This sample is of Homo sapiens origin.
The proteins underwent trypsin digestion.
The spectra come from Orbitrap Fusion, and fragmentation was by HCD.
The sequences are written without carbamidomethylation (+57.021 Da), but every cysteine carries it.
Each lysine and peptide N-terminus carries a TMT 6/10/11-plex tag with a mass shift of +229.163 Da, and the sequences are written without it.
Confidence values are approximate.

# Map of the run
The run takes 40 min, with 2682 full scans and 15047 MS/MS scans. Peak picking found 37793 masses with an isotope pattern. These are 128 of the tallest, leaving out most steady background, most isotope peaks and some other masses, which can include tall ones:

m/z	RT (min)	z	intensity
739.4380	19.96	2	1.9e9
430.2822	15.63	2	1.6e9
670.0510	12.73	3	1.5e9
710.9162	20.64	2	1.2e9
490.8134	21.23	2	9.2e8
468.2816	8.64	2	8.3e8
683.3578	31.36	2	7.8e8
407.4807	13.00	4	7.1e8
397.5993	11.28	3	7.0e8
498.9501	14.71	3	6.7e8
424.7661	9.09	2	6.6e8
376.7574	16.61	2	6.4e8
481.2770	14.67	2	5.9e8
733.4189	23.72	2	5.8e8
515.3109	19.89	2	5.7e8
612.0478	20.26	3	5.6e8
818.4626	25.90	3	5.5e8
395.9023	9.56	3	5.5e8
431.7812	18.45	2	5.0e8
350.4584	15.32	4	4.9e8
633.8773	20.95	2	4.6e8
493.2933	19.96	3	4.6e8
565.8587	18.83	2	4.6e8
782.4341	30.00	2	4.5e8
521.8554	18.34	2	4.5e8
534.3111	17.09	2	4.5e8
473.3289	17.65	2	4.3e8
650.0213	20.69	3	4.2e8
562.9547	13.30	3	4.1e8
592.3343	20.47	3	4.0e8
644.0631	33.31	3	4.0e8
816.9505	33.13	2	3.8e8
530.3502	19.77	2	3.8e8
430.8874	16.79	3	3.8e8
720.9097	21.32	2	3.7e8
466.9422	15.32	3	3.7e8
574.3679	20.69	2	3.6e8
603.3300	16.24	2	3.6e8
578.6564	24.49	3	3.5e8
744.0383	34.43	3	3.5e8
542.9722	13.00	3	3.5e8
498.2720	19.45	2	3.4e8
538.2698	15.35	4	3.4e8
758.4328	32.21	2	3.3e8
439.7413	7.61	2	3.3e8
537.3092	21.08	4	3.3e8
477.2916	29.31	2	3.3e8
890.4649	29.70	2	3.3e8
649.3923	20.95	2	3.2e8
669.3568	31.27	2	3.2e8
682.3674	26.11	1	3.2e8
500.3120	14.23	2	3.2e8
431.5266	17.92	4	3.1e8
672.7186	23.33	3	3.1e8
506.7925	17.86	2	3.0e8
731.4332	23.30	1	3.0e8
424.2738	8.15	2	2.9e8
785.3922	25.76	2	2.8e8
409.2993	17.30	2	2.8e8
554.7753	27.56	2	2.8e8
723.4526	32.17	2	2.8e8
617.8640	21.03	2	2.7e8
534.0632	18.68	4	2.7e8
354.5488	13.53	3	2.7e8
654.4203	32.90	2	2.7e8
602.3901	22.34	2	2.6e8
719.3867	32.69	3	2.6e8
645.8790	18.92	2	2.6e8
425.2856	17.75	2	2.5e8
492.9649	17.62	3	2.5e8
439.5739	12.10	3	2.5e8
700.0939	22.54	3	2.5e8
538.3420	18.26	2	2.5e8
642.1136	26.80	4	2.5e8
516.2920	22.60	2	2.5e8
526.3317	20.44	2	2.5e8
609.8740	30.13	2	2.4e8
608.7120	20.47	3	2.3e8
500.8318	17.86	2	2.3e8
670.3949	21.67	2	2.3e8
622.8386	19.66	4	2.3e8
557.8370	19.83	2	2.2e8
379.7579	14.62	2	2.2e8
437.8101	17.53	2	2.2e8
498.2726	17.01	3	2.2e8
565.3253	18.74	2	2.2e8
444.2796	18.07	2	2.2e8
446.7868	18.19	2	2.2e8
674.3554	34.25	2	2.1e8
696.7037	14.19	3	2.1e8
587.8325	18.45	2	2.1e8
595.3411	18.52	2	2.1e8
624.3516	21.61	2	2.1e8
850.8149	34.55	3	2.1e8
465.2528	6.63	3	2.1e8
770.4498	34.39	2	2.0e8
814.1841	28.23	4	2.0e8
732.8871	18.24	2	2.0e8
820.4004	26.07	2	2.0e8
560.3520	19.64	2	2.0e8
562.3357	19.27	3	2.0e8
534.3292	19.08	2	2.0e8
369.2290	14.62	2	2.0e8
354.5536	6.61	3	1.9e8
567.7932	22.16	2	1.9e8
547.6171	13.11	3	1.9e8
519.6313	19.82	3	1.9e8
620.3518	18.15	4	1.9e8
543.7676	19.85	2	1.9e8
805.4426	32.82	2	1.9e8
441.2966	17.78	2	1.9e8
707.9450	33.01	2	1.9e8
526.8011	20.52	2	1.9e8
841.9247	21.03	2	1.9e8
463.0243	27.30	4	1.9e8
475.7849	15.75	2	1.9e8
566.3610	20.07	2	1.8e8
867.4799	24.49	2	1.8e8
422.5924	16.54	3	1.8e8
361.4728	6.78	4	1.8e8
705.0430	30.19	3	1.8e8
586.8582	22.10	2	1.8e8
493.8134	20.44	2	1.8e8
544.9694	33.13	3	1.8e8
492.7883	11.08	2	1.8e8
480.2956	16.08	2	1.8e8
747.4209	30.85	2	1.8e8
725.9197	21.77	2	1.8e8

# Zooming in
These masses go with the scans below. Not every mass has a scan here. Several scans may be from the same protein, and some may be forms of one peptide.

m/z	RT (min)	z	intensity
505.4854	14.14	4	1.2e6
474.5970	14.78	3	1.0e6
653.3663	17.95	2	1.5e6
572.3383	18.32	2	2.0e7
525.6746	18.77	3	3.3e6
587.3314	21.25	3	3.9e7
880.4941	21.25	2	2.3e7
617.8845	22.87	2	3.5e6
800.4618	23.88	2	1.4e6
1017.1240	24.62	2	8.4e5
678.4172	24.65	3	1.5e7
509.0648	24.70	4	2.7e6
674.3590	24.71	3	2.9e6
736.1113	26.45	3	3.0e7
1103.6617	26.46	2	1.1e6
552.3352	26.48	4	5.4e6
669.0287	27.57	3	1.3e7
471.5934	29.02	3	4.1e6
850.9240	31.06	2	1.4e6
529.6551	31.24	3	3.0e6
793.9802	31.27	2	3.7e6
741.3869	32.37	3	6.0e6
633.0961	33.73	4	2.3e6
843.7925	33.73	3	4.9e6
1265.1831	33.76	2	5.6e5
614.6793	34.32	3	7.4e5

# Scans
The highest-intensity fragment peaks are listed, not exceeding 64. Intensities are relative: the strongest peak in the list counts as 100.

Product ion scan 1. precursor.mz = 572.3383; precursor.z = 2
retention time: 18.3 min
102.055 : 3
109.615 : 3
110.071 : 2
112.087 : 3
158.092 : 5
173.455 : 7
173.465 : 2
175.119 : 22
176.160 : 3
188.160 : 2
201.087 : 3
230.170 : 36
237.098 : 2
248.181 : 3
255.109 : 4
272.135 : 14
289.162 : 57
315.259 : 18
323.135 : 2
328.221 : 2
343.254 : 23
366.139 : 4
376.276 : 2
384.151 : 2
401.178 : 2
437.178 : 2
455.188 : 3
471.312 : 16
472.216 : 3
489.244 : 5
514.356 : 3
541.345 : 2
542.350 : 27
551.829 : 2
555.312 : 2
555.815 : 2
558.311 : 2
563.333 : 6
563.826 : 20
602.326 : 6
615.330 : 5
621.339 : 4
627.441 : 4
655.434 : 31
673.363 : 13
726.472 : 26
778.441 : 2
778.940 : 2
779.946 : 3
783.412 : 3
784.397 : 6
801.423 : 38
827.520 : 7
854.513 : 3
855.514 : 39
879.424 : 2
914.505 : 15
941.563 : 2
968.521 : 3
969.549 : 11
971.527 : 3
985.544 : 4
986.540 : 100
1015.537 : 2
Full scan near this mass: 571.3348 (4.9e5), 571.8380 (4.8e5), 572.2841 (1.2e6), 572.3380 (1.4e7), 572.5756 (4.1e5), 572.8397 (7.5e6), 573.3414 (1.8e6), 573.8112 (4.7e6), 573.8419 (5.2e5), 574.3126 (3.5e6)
Assigned peaks: 175.119 y1+ +R, 289.162 y2+ +N, 489.244 y4+ +AE, 602.326 y5+ +I, 673.363 y6+ +A, 801.423 y7+ +Q, 343.254 b1+ +I, 471.312 b2+ +Q, 542.350 b3+ +A, 655.434 b4+ +I, 726.472 b5+ +A, 855.514 b6+ +E, 969.549 b7+ +N, 158.092 y1-NH3+, 272.135 y2-NH3+, 401.178 y3-NH3+, 472.216 y4-NH3+, 783.412 y7-H2O+, 784.397 y7-NH3+, 315.259 a1+, 514.356 a3+, 627.441 a4+, 827.520 a6+, 941.563 a7+, 563.333 precursor-H2O++, 563.826 precursor-NH3++, 201.087 internal AE, 102.055 immonium E, 112.087 immonium R-NH3, 230.170 intact tag
Assignment: IQAIAENR - near certain

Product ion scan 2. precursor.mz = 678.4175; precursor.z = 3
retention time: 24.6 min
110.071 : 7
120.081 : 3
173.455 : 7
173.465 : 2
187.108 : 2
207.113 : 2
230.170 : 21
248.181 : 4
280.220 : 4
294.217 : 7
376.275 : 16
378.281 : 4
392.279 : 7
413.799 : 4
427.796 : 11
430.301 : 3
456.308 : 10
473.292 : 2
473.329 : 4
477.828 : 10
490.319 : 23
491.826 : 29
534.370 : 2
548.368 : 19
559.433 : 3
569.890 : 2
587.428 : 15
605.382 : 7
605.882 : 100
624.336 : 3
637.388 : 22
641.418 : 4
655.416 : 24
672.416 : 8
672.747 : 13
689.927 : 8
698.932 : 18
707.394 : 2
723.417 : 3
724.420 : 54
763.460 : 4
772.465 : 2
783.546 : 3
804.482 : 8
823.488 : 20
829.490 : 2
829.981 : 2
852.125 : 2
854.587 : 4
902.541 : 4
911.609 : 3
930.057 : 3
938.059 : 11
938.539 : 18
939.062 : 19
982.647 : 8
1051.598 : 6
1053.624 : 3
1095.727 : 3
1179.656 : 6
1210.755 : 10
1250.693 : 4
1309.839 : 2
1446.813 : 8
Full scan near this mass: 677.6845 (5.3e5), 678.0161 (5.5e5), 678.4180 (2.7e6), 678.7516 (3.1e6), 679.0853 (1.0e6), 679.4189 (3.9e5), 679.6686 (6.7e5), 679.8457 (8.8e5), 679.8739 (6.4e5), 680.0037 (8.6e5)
Assigned peaks: 376.275 y1+ +K, 490.319 y2+ +N, 637.388 y3+ +F, 724.420 y4+ +S, 823.488 y5+ +V, 1051.598 y7+ +LD, 1179.656 y9+ +GA, 1250.693 y10+ +A, 1446.813 y12+ +PV, 587.428 b1+ +K, 294.217 b1++, 783.546 b3+ +PV, 392.279 b3++, 854.587 b4+ +A, 427.796 b4++, 911.609 b5+ +G, 456.308 b5++, 982.647 b6+ +A, 491.826 b6++, 1095.727 b7+ +L, 548.368 b7++, 1210.755 b8+ +D, 605.882 b8++, 655.416 b9++ +V, 698.932 b10++ +S, 772.465 b11++ +F, 829.490 b12++ +N, 473.292 y2-NH3+, 707.394 y4-NH3+, 689.927 b10-H2O++, 763.460 b11-H2O++, 559.433 a1+, 672.416 precursor-H2O+++, 672.747 precursor-NH3+++, 187.108 internal VS, 120.081 immonium F, 230.170 intact tag
Assignment: KPVAGALDVSFNK - near certain

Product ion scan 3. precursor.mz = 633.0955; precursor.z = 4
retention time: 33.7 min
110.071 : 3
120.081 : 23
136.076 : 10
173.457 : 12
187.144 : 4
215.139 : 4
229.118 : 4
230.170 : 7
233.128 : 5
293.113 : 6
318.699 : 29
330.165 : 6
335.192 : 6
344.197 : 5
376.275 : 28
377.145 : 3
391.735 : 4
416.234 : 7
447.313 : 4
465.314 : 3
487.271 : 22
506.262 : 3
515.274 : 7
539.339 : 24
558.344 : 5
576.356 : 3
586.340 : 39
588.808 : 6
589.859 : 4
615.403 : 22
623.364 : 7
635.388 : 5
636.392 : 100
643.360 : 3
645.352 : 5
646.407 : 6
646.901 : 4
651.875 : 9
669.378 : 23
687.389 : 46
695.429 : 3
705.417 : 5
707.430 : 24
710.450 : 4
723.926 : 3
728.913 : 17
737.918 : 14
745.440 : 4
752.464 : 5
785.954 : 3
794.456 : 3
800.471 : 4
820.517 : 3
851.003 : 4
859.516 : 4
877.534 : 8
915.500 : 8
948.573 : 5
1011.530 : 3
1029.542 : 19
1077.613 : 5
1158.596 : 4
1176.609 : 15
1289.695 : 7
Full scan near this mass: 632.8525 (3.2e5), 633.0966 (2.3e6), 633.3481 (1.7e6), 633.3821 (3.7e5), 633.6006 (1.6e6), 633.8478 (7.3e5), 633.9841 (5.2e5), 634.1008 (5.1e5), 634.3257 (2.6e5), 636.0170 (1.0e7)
Assigned peaks: 376.275 y1+ +K, 539.339 y2+ +Y, 636.392 y3+ +P, 318.699 y3++, 707.430 y4+ +A, 820.517 y5+ +L, 877.534 y6+ +G, 948.573 y7+ +A, 1077.613 y8+ +E, 416.234 b2+ +AD, 487.271 b3+ +A, 586.340 b4+ +V, 687.389 b5+ +T, 800.471 b6+ +L, 915.500 b7+ +D, 1029.542 b9+ +GG, 1176.609 b10+ +F, 1289.695 b11+ +I, 669.378 b5-H2O+, 1011.530 b9-H2O+, 1158.596 b10-H2O+, 558.344 a4+, 187.144 internal TL-CO, 215.139 internal TL, 229.118 internal LD, 293.113 internal YE, 330.165 internal TLD, 377.145 internal DGGF, 120.081 immonium F, 136.076 immonium Y, 230.170 intact tag
Assignment: ADAVTLDGGFIYEAGLAPYK - near certain

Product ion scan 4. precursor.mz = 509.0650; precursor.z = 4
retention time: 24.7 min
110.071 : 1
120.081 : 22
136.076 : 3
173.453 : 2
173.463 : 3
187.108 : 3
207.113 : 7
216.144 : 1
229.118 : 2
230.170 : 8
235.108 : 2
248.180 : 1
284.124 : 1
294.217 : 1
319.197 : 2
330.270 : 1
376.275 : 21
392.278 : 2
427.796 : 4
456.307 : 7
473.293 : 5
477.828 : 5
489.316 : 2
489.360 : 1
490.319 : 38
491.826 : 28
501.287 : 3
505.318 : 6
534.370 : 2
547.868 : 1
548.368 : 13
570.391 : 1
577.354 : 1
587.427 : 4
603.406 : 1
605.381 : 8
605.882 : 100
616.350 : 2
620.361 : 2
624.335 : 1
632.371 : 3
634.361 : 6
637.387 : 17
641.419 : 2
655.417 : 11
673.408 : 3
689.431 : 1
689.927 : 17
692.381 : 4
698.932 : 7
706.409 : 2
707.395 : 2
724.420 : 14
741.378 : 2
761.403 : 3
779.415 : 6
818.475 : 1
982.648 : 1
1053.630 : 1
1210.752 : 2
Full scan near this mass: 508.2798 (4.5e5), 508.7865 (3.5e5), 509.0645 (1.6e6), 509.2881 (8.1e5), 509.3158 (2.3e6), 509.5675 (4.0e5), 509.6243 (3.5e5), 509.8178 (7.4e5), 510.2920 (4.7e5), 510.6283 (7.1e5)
Same neutral mass as scan 2, at another charge and at about the same time. Shared peaks include scan 2's b8+, b8++, b9++, b10++, y1+, y2+, y3+ and y4+.
Assigned peaks: 376.275 y1+ +K, 490.319 y2+ +N, 637.387 y3+ +F, 319.197 y3++, 724.420 y4+ +S, 587.427 b1+ +K, 294.217 b1++, 392.278 b3++ +PV, 427.796 b4++ +A, 456.307 b5++ +G, 982.648 b6+ +A, 491.826 b6++, 548.368 b7++ +L, 1210.752 b8+ +D, 605.882 b8++, 655.417 b9++ +V, 698.932 b10++ +S, 473.293 y2-NH3+, 620.361 y3-NH3+, 706.409 y4-H2O+, 707.395 y4-NH3+, 689.927 b10-H2O++, 187.108 internal VS, 207.113 internal SF-CO, 229.118 internal LD, 235.108 internal SF, 120.081 immonium F, 230.170 intact tag
Assignment: KPVAGALDVSFNK - near certain

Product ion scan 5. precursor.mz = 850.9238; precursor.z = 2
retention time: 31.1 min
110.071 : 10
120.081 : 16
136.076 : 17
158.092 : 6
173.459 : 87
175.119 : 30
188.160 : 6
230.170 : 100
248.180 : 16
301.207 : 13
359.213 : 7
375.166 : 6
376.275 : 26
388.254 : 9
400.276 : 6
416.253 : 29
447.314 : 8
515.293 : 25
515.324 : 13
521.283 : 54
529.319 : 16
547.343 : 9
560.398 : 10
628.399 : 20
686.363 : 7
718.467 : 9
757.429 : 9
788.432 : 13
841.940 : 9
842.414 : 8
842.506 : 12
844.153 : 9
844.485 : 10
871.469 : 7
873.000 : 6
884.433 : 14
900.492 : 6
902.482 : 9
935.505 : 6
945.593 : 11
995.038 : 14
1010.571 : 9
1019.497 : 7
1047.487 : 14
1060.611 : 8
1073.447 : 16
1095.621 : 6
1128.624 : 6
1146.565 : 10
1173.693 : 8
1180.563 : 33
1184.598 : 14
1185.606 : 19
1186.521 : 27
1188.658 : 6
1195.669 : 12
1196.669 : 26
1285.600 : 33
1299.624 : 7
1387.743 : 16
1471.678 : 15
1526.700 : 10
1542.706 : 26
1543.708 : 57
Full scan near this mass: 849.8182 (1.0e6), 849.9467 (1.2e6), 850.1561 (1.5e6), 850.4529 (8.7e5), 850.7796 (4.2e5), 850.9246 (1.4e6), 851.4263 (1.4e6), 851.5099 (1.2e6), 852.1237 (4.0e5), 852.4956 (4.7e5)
Assigned peaks: 175.119 y1+ +R, 521.283 y4+ +FQA, 1073.447 y8+, 1186.521 y9+ +L, 1285.600 y10+ +V, 416.253 b1+ +W, 515.324 b2+ +V, 628.399 b3+ +L, 788.432 b4+ +C, 902.482 b5+ +N, 1180.563 b7+ +YD, 1526.700 b10+ +FQA, 158.092 y1-NH3+, 388.254 a1+, 842.414 precursor-NH3++, 120.081 immonium F, 136.076 immonium Y, 230.170 intact tag
Assignment: WVLCNYDFQAR - near certain

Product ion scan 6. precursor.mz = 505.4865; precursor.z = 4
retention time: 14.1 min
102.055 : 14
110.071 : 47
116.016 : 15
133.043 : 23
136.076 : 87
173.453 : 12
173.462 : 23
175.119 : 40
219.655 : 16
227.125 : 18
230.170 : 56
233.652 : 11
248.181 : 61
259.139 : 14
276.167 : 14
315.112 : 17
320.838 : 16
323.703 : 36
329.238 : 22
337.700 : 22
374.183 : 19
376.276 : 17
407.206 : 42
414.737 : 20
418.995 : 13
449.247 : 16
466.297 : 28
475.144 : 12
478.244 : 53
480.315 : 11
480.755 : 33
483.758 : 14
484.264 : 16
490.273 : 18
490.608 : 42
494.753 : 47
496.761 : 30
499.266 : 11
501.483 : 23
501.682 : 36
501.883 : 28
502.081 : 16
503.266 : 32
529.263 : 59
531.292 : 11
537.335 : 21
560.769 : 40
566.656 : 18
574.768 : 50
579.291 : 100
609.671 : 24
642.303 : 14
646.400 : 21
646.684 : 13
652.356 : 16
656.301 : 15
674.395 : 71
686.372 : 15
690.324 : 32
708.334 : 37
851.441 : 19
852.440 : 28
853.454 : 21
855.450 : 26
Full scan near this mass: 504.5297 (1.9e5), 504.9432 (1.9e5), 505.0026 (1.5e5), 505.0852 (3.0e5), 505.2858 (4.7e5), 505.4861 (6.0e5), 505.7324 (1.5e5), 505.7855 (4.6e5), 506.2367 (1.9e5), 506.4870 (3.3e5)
Assigned peaks: 175.119 y1+ +R, 276.167 y2+ +T, 407.206 y3+ +M, 478.244 y4+ +A, 579.291 y5+ +T, 708.334 y6+ +E, 480.315 b2+ +LH, 537.335 b3+ +G, 674.395 b4+ +H, 337.700 b4++, 414.737 b6++ +PG, 494.753 b7++ +C, 574.768 b8++ +C, 656.301 b9++ +Y, 259.139 y2-NH3+, 690.324 y6-H2O+, 646.400 a4+, 315.112 internal PGC, 475.144 internal PGCC, 102.055 immonium E, 110.071 immonium H, 133.043 immonium C(cam), 136.076 immonium Y, 230.170 intact tag
Assignment: LHGHPGCCYETAMTR - near certain

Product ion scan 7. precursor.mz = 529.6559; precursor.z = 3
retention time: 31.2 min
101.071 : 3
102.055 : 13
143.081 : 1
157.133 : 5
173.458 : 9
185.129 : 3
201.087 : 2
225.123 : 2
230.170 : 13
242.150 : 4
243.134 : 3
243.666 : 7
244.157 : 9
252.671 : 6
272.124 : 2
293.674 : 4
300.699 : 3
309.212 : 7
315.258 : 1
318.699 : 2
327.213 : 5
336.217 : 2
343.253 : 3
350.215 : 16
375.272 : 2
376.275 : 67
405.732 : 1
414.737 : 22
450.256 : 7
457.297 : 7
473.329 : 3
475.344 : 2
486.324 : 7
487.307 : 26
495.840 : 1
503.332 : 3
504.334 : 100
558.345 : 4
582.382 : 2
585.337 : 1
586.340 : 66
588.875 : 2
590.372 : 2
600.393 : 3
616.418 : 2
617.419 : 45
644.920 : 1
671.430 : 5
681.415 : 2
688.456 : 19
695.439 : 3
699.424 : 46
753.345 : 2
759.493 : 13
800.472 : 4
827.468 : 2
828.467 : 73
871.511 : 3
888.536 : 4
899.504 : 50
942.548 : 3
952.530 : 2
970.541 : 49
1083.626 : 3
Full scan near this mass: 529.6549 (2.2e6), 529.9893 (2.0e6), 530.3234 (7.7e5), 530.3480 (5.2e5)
Assigned peaks: 376.275 y1+ +K, 504.334 y2+ +Q, 252.671 y2++, 617.419 y3+ +L, 309.212 y3++, 688.456 y4+ +A, 759.493 y5+ +A, 888.536 y6+ +E, 343.253 b1+ +I, 457.297 b2+ +N, 586.340 b3+ +E, 699.424 b4+ +L, 828.467 b5+ +E, 899.504 b6+ +A, 970.541 b7+ +A, 1083.626 b8+ +L, 486.324 y2-H2O+, 487.307 y2-NH3+, 244.157 y2-NH3++, 600.393 y3-NH3+, 300.699 y3-NH3++, 671.430 y4-NH3+, 336.217 y4-NH3++, 871.511 y6-NH3+, 681.415 b4-H2O+, 952.530 b7-H2O+, 315.258 a1+, 558.345 a3+, 800.472 a5+, 942.548 a7+, 143.081 internal AA, 157.133 internal AL-CO, 185.129 internal AL, 201.087 internal EA, 225.123 internal EL-H2O, 242.150 internal LQ, 243.134 internal EL, 272.124 internal EAA, 101.071 immonium Q, 102.055 immonium E, 230.170 intact tag
Assignment: INELEAALQK - near certain

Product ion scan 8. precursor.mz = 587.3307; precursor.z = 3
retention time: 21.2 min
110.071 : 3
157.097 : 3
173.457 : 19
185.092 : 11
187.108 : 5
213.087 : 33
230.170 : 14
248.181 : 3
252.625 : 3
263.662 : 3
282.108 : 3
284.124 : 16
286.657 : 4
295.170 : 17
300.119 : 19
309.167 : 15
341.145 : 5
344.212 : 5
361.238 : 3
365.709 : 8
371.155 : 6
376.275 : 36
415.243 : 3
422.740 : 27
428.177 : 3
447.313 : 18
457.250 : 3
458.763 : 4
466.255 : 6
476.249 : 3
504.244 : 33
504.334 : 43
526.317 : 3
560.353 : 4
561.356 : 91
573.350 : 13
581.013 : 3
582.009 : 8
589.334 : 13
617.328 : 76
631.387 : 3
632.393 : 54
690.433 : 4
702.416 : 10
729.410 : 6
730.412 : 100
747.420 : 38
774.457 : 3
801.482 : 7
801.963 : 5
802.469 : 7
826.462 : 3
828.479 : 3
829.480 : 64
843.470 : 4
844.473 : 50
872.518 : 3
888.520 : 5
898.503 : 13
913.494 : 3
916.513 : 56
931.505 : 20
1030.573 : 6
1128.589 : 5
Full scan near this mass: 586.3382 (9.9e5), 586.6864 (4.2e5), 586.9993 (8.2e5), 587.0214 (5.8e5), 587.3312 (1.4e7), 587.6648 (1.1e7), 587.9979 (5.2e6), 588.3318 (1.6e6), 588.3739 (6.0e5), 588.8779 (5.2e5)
Assigned peaks: 376.275 y1+ +K, 447.313 y2+ +A, 504.334 y3+ +G, 561.356 y4+ +G, 632.393 y5+ +A, 747.420 y6+ +D, 844.473 y7+ +P, 422.740 y7++, 931.505 y8+ +S, 466.255 y8++, 1030.573 y9+ +V, 344.212 b1+ +N, 504.244 b2+ +C, 617.328 b3+ +I, 730.412 b4+ +I, 829.480 b5+ +V, 916.513 b6+ +S, 1128.589 b8+ +PD, 729.410 y6-H2O+, 826.462 y7-H2O+, 913.494 y8-H2O+, 457.250 y8-H2O++, 898.503 b6-H2O+, 476.249 a2+, 589.334 a3+, 702.416 a4+, 801.482 a5+, 888.520 a6+, 157.097 internal SP-CO, 185.092 internal SP, 187.108 internal VS, 213.087 internal PD, 282.108 internal SPD-H2O, 284.124 internal PDA, 300.119 internal SPD, 341.145 internal PDAG, 371.155 internal SPDA, 230.170 intact tag
Assignment: NCIIVSPDAGGAK - near certain

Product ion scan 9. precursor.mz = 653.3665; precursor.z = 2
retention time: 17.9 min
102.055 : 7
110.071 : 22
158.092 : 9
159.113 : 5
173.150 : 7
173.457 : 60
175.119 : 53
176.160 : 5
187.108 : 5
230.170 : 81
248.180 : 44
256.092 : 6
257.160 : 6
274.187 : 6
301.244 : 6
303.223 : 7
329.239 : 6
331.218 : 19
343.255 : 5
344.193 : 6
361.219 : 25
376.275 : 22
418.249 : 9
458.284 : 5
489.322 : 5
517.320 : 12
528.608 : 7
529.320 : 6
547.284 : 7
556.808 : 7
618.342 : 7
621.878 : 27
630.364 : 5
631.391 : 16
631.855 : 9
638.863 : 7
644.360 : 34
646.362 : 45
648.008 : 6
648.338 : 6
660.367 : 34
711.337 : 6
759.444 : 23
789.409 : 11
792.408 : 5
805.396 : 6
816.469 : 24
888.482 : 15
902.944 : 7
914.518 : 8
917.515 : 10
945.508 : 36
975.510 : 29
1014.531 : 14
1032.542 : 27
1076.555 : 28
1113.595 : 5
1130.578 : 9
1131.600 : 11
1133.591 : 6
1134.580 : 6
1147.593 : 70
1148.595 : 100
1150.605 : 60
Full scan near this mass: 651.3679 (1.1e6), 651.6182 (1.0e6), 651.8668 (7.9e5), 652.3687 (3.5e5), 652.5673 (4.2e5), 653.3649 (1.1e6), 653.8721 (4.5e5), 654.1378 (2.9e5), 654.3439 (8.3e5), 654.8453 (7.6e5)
Assigned peaks: 175.119 y1+ +R, 274.187 y2+ +V, 361.219 y3+ +S, 547.284 y5+ +GE, 660.367 y6+ +I, 789.409 y7+ +E, 888.482 y8+ +V, 975.510 y9+ +S, 331.218 b1+ +T, 418.249 b2+ +S, 517.320 b3+ +V, 646.362 b4+ +E, 759.444 b5+ +I, 816.469 b6+ +G, 945.508 b7+ +E, 1032.542 b8+ +S, 1131.600 b9+ +V, 158.092 y1-NH3+, 257.160 y2-NH3+, 344.193 y3-NH3+, 1014.531 b8-H2O+, 1113.595 b9-H2O+, 303.223 a1+, 489.322 a3+, 917.515 a7+, 644.360 precursor-H2O++, 159.113 internal SV-CO, 187.108 internal SV, 102.055 immonium E, 230.170 intact tag
Assignment: TSVEIGESVR - near certain

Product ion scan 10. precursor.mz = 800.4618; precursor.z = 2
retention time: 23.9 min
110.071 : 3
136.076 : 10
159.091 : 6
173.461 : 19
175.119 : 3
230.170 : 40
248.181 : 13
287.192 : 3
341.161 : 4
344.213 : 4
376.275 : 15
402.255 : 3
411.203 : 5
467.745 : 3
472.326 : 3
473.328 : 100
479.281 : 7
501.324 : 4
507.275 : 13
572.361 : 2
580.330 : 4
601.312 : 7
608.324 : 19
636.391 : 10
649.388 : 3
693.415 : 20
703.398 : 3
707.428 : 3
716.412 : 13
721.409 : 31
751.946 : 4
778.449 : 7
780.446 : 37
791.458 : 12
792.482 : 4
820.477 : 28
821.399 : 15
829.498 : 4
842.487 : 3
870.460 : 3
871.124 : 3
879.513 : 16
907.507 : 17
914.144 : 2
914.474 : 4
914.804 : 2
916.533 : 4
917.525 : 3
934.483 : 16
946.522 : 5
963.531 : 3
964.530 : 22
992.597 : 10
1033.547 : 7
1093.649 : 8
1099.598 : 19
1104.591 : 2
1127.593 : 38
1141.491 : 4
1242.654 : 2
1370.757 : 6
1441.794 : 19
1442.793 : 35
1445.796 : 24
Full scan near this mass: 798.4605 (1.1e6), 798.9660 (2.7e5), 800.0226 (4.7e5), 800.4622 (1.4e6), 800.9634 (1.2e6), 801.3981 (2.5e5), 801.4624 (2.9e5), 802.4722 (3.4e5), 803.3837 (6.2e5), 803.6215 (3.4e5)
Assigned peaks: 376.275 y1+ +K, 473.328 y2+ +P, 636.391 y3+ +Y, 693.415 y4+ +G, 780.446 y5+ +S, 879.513 y6+ +V, 992.597 y7+ +L, 1093.649 y8+ +T, 287.192 b1+ +G, 344.213 b2+ +G, 507.275 b3+ +Y, 608.324 b4+ +T, 721.409 b5+ +L, 820.477 b6+ +V, 907.507 b7+ +S, 964.530 b8+ +G, 1127.593 b9+ +Y, 703.398 b5-H2O+, 946.522 b8-H2O+, 479.281 a3+, 580.330 a4+, 792.482 a6+, 1099.598 a9+, 791.458 precursor-H2O++, 136.076 immonium Y, 230.170 intact tag
Assignment: GGYTLVSGYPK - near certain

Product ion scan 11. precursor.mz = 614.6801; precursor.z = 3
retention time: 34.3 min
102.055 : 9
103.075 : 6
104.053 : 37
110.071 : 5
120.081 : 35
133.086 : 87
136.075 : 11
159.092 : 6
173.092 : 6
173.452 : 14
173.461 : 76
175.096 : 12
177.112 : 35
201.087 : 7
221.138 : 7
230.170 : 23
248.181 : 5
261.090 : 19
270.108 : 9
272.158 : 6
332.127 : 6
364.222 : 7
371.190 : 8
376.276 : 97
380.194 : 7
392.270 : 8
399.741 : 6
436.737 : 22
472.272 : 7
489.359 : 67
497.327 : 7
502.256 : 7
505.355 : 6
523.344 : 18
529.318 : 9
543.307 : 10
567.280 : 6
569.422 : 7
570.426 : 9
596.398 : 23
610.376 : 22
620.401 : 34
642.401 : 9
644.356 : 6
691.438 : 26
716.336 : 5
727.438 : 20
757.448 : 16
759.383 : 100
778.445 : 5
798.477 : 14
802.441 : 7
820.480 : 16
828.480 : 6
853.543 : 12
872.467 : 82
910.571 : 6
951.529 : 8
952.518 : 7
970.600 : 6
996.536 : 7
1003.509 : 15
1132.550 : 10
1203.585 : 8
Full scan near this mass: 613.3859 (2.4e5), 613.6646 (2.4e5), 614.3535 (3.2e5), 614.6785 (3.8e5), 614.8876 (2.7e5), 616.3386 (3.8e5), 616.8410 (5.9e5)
Assigned peaks: 376.276 y1+ +K, 523.344 y2+ +F, 610.376 y3+ +S, 757.448 y4+ +F, 828.480 y5+ +A, 497.327 b3+ +PVA, 596.398 b4+ +V, 727.438 b5+ +M, 798.477 b6+ +A, 996.536 b8-H2O+, 332.127 internal MAE, 102.055 immonium E, 104.053 immonium M, 120.081 immonium F, 230.170 intact tag
Assignment: PVAVMAESAFSFK - near certain

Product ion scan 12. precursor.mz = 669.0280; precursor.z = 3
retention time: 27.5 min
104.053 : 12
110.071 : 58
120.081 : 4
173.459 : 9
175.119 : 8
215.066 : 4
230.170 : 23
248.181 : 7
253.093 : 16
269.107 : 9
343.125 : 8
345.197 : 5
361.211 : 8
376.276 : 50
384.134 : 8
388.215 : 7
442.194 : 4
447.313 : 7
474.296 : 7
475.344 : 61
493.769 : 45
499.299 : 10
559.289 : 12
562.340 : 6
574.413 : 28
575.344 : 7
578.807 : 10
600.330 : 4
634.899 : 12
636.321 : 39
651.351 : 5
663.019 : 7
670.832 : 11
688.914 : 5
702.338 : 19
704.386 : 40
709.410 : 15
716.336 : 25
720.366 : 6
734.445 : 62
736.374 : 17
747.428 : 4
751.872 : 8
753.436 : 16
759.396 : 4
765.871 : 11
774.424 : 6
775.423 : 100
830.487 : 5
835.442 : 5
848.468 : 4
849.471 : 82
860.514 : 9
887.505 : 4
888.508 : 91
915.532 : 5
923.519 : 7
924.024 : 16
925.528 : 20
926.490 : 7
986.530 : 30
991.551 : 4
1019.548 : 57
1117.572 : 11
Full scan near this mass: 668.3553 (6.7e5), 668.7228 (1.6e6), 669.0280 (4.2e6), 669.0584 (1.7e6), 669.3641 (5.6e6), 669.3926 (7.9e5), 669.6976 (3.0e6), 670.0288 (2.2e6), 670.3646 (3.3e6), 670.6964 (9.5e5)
Assigned peaks: 376.276 y1+ +K, 475.344 y2+ +V, 574.413 y3+ +V, 734.445 y4+ +C, 849.471 y5+ +D, 986.530 y6+ +H, 493.769 y6++, 1117.572 y7+ +M, 559.289 y7++, 651.351 y9++ +AI, 361.211 b1+ +M, 474.296 b2+ +L, 575.344 b3+ +T, 704.386 b4+ +E, 775.423 b5+ +A, 888.508 b6+ +I, 1019.548 b7+ +M, 578.807 b8++ +H, 636.321 b9++ +D, 716.336 b10++ +C, 765.871 b11++ +V, 747.428 a5+, 860.514 a6+, 991.551 a7+, 663.019 precursor-H2O+++, 253.093 internal HD, 269.107 internal MH, 384.134 internal MHD, 104.053 immonium M, 110.071 immonium H, 230.170 intact tag
Assignment: MLTEAIMHDCVVK - near certain

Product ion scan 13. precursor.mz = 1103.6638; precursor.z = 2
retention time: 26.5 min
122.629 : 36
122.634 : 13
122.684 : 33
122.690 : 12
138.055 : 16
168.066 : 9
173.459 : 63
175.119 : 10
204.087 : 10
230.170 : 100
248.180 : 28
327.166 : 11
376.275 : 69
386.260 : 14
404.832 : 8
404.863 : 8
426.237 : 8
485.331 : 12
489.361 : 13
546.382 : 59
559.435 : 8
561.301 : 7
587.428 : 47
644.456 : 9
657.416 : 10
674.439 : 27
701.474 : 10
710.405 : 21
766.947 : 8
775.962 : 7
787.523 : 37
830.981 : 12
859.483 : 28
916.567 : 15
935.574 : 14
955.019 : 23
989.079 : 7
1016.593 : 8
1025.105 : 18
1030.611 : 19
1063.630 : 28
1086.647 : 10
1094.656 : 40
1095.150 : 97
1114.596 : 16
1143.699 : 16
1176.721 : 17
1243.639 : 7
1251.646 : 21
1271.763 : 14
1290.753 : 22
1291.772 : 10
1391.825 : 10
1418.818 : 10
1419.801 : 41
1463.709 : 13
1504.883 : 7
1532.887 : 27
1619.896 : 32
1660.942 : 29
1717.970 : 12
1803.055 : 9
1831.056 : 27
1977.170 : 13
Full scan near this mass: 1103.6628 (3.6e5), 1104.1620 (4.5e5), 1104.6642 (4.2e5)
Assigned peaks: 376.275 y1+ +K, 489.361 y2+ +L, 546.382 y3+ +G, 674.439 y4+ +Q, 787.523 y5+ +L, 916.567 y6+ +E, 1030.611 y7+ +N, 1143.699 y8+ +L, 1271.763 y9+ +Q, 1418.818 y10+ +F, 1619.896 y13+ +GGS, 587.428 b1+ +K, 644.456 b2+ +G, 701.474 b3+ +G, 935.574 b5+ +SF, 1063.630 b6+ +Q, 1176.721 b7+ +L, 1290.753 b8+ +N, 1419.801 b9+ +E, 710.405 b9++, 1532.887 b10+ +L, 766.947 b10++, 1660.942 b11+ +Q, 830.981 b11++, 1717.970 b12+ +G, 859.483 b12++, 1831.056 b13+ +L, 657.416 y4-NH3+, 559.435 a1+, 1504.883 a10+, 1803.055 a13+, 1094.656 precursor-H2O++, 1095.150 precursor-NH3++, 230.170 intact tag
Assignment: KGGSFQLNELQGLK - near certain

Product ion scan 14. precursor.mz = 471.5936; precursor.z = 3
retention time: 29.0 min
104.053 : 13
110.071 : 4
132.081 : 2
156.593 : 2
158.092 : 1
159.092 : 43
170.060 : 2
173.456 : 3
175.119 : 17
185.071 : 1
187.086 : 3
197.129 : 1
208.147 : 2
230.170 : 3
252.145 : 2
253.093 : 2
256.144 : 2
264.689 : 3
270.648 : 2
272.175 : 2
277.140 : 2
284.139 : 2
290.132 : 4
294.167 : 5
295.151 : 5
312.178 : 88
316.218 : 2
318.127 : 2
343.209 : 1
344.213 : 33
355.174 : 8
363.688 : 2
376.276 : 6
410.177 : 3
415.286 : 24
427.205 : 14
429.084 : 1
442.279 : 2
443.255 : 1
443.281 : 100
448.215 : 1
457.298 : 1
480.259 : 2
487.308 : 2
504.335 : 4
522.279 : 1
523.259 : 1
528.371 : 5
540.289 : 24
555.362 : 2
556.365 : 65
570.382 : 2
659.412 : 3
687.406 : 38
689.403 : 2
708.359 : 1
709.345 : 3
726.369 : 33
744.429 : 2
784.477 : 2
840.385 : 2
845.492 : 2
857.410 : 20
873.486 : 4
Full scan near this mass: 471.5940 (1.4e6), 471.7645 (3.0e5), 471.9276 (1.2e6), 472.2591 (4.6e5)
Assigned peaks: 175.119 y1+ +R, 312.178 y2+ +H, 156.593 y2++, 427.205 y3+ +D, 540.289 y4+ +L, 270.648 y4++, 726.369 y5+ +W, 363.688 y5++, 857.410 y6+ +M, 344.213 b1+ +N, 443.281 b2+ +V, 556.365 b3+ +I, 687.406 b4+ +M, 873.486 b5+ +W, 158.092 y1-NH3+, 294.167 y2-H2O+, 295.151 y2-NH3+, 410.177 y3-NH3+, 522.279 y4-H2O+, 523.259 y4-NH3+, 708.359 y5-H2O+, 709.345 y5-NH3+, 355.174 y5-NH3++, 840.385 y6-NH3+, 316.218 a1+, 415.286 a2+, 528.371 a3+, 659.412 a4+, 845.492 a5+, 253.093 internal DH, 290.132 internal MW-CO, 318.127 internal MW, 104.053 immonium M, 110.071 immonium H, 159.092 immonium W, 230.170 intact tag
Assignment: NVIMWLDHR - near certain

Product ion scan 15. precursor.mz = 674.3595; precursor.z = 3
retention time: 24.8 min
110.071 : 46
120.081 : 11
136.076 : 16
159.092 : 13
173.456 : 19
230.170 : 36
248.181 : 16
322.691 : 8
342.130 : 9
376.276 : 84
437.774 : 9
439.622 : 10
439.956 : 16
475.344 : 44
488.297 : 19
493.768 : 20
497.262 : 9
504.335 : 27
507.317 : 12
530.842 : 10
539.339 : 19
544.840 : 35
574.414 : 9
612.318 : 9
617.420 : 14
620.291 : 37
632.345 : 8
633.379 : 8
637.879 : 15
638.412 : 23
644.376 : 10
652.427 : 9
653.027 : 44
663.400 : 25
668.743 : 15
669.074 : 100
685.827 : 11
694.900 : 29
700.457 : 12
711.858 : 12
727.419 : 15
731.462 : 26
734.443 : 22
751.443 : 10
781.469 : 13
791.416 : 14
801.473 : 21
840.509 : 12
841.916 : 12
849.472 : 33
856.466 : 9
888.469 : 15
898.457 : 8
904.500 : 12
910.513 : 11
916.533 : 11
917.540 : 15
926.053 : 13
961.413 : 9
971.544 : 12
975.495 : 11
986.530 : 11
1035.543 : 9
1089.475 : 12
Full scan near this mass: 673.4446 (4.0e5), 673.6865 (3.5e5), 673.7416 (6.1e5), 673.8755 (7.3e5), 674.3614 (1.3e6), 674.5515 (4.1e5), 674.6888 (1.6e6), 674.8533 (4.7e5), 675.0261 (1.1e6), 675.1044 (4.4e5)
Compared with scan 12, the neutral mass is about 15.99 Da heavier. Recurring here: that scan's y1+, y2+, y3+, y4+, y5+, y6+ and y6++. Shifted by that mass: that scan's b5+ to 791.416, b6+ to 904.500, b7+ to 1035.543.
Assigned peaks: 376.276 y1+ +K, 475.344 y2+ +V, 574.414 y3+ +V, 734.443 y4+ +C, 849.472 y5+ +D, 986.530 y6+ +H, 493.768 y6++, 791.416 b5+, 904.500 b6+ +I, 1035.543 b7+ +M, 727.419 b5-CH4SO+, 971.544 b7-CH4SO+, 653.027 precursor-CH4SO+++, 110.071 immonium H, 230.170 intact tag
Assignment: M[+15.9949]LTEAIMHDCVVK - near certain

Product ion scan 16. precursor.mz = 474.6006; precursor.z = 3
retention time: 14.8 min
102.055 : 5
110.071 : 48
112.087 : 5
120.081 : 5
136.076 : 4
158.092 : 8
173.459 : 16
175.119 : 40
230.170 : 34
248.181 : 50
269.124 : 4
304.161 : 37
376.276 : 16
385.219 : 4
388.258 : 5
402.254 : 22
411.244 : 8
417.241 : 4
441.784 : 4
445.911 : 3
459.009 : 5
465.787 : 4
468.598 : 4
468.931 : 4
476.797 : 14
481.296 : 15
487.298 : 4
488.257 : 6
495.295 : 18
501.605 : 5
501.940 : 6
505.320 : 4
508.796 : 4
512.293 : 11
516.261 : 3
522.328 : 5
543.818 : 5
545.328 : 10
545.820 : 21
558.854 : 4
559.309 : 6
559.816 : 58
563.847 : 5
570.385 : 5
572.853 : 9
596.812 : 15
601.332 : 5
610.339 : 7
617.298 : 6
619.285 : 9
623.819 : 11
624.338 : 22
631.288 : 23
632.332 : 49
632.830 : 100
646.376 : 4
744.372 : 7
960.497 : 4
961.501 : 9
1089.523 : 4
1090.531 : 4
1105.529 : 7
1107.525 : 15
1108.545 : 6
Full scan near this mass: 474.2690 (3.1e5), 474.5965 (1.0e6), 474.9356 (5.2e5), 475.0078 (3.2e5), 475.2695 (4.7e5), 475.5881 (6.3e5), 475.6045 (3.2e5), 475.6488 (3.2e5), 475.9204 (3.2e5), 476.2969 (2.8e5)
Assigned peaks: 175.119 y1+ +R, 304.161 y2+ +E, 619.285 y4+ +WE, 402.254 b3++ +SKE, 495.295 b4++ +W, 559.816 b5++ +E, 624.338 b6++ +E, 158.092 y1-NH3+, 468.598 precursor-H2O+++, 102.055 immonium E, 112.087 immonium R-NH3, 230.170 intact tag, 468.931 precursor-H2O+++ isotope
Assignment: SKEWEER - likely

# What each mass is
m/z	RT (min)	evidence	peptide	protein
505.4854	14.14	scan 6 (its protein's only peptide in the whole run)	LHGHPGCCYETAMTR	CROT (rests on one peptide)
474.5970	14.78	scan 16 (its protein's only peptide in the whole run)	SKEWEER (uncertain)	CCDC9, if the peptide is right (rests on one peptide)
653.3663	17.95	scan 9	TSVEIGESVR	PRPS2
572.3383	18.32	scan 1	IQAIAENR	LTF
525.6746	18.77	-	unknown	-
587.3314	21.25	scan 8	NCIIVSPDAGGAK	PRPS2 (or a close relative)
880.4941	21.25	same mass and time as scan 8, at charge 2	NCIIVSPDAGGAK	PRPS2 (or a close relative)
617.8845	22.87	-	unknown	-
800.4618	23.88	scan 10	GGYTLVSGYPK	HPX
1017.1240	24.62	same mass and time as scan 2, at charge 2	KPVAGALDVSFNK	COPS8
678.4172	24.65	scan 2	KPVAGALDVSFNK	COPS8
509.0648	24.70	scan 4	KPVAGALDVSFNK	COPS8
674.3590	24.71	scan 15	M[+15.9949]LTEAIMHDCVVK	EIF4G1 (or a close relative)
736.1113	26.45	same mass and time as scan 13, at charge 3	KGGSFQLNELQGLK	LTF
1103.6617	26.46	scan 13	KGGSFQLNELQGLK	LTF
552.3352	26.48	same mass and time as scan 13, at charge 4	KGGSFQLNELQGLK	LTF
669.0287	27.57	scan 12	MLTEAIMHDCVVK	EIF4G1 (or a close relative)
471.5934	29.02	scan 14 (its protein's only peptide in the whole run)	NVIMWLDHR	FGGY (rests on one peptide)
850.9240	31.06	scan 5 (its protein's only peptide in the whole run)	WVLCNYDFQAR	EPS8L1 (rests on one peptide)
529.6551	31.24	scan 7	INELEAALQK	HOOK1
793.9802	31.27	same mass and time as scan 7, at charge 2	INELEAALQK	HOOK1
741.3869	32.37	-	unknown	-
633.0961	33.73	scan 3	ADAVTLDGGFIYEAGLAPYK	LTF
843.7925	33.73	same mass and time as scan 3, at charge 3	ADAVTLDGGFIYEAGLAPYK	LTF
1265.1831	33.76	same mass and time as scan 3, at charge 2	ADAVTLDGGFIYEAGLAPYK	LTF
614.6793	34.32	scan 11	PVAVMAESAFSFK	COPS8

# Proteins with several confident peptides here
- Scans 1, 3 and 13: 3 peptides of Lactotransferrin (LTF, P02788). These scans cover residues 65-92 and 119-132 of its 710 residues.
- Scans 2, 4 and 11: 2 peptides of COP9 signalosome complex subunit 8 (COPS8, Q99627). These scans cover residues 2-14 and 166-178 of its 209 residues.
- Scans 8 and 9: 2 peptides of Ribose-phosphate pyrophosphokinase 2 (PRPS2, P11908). These scans cover residues 40-49 and 164-176 of its 318 residues. 1 of the peptides could also come from a close relative.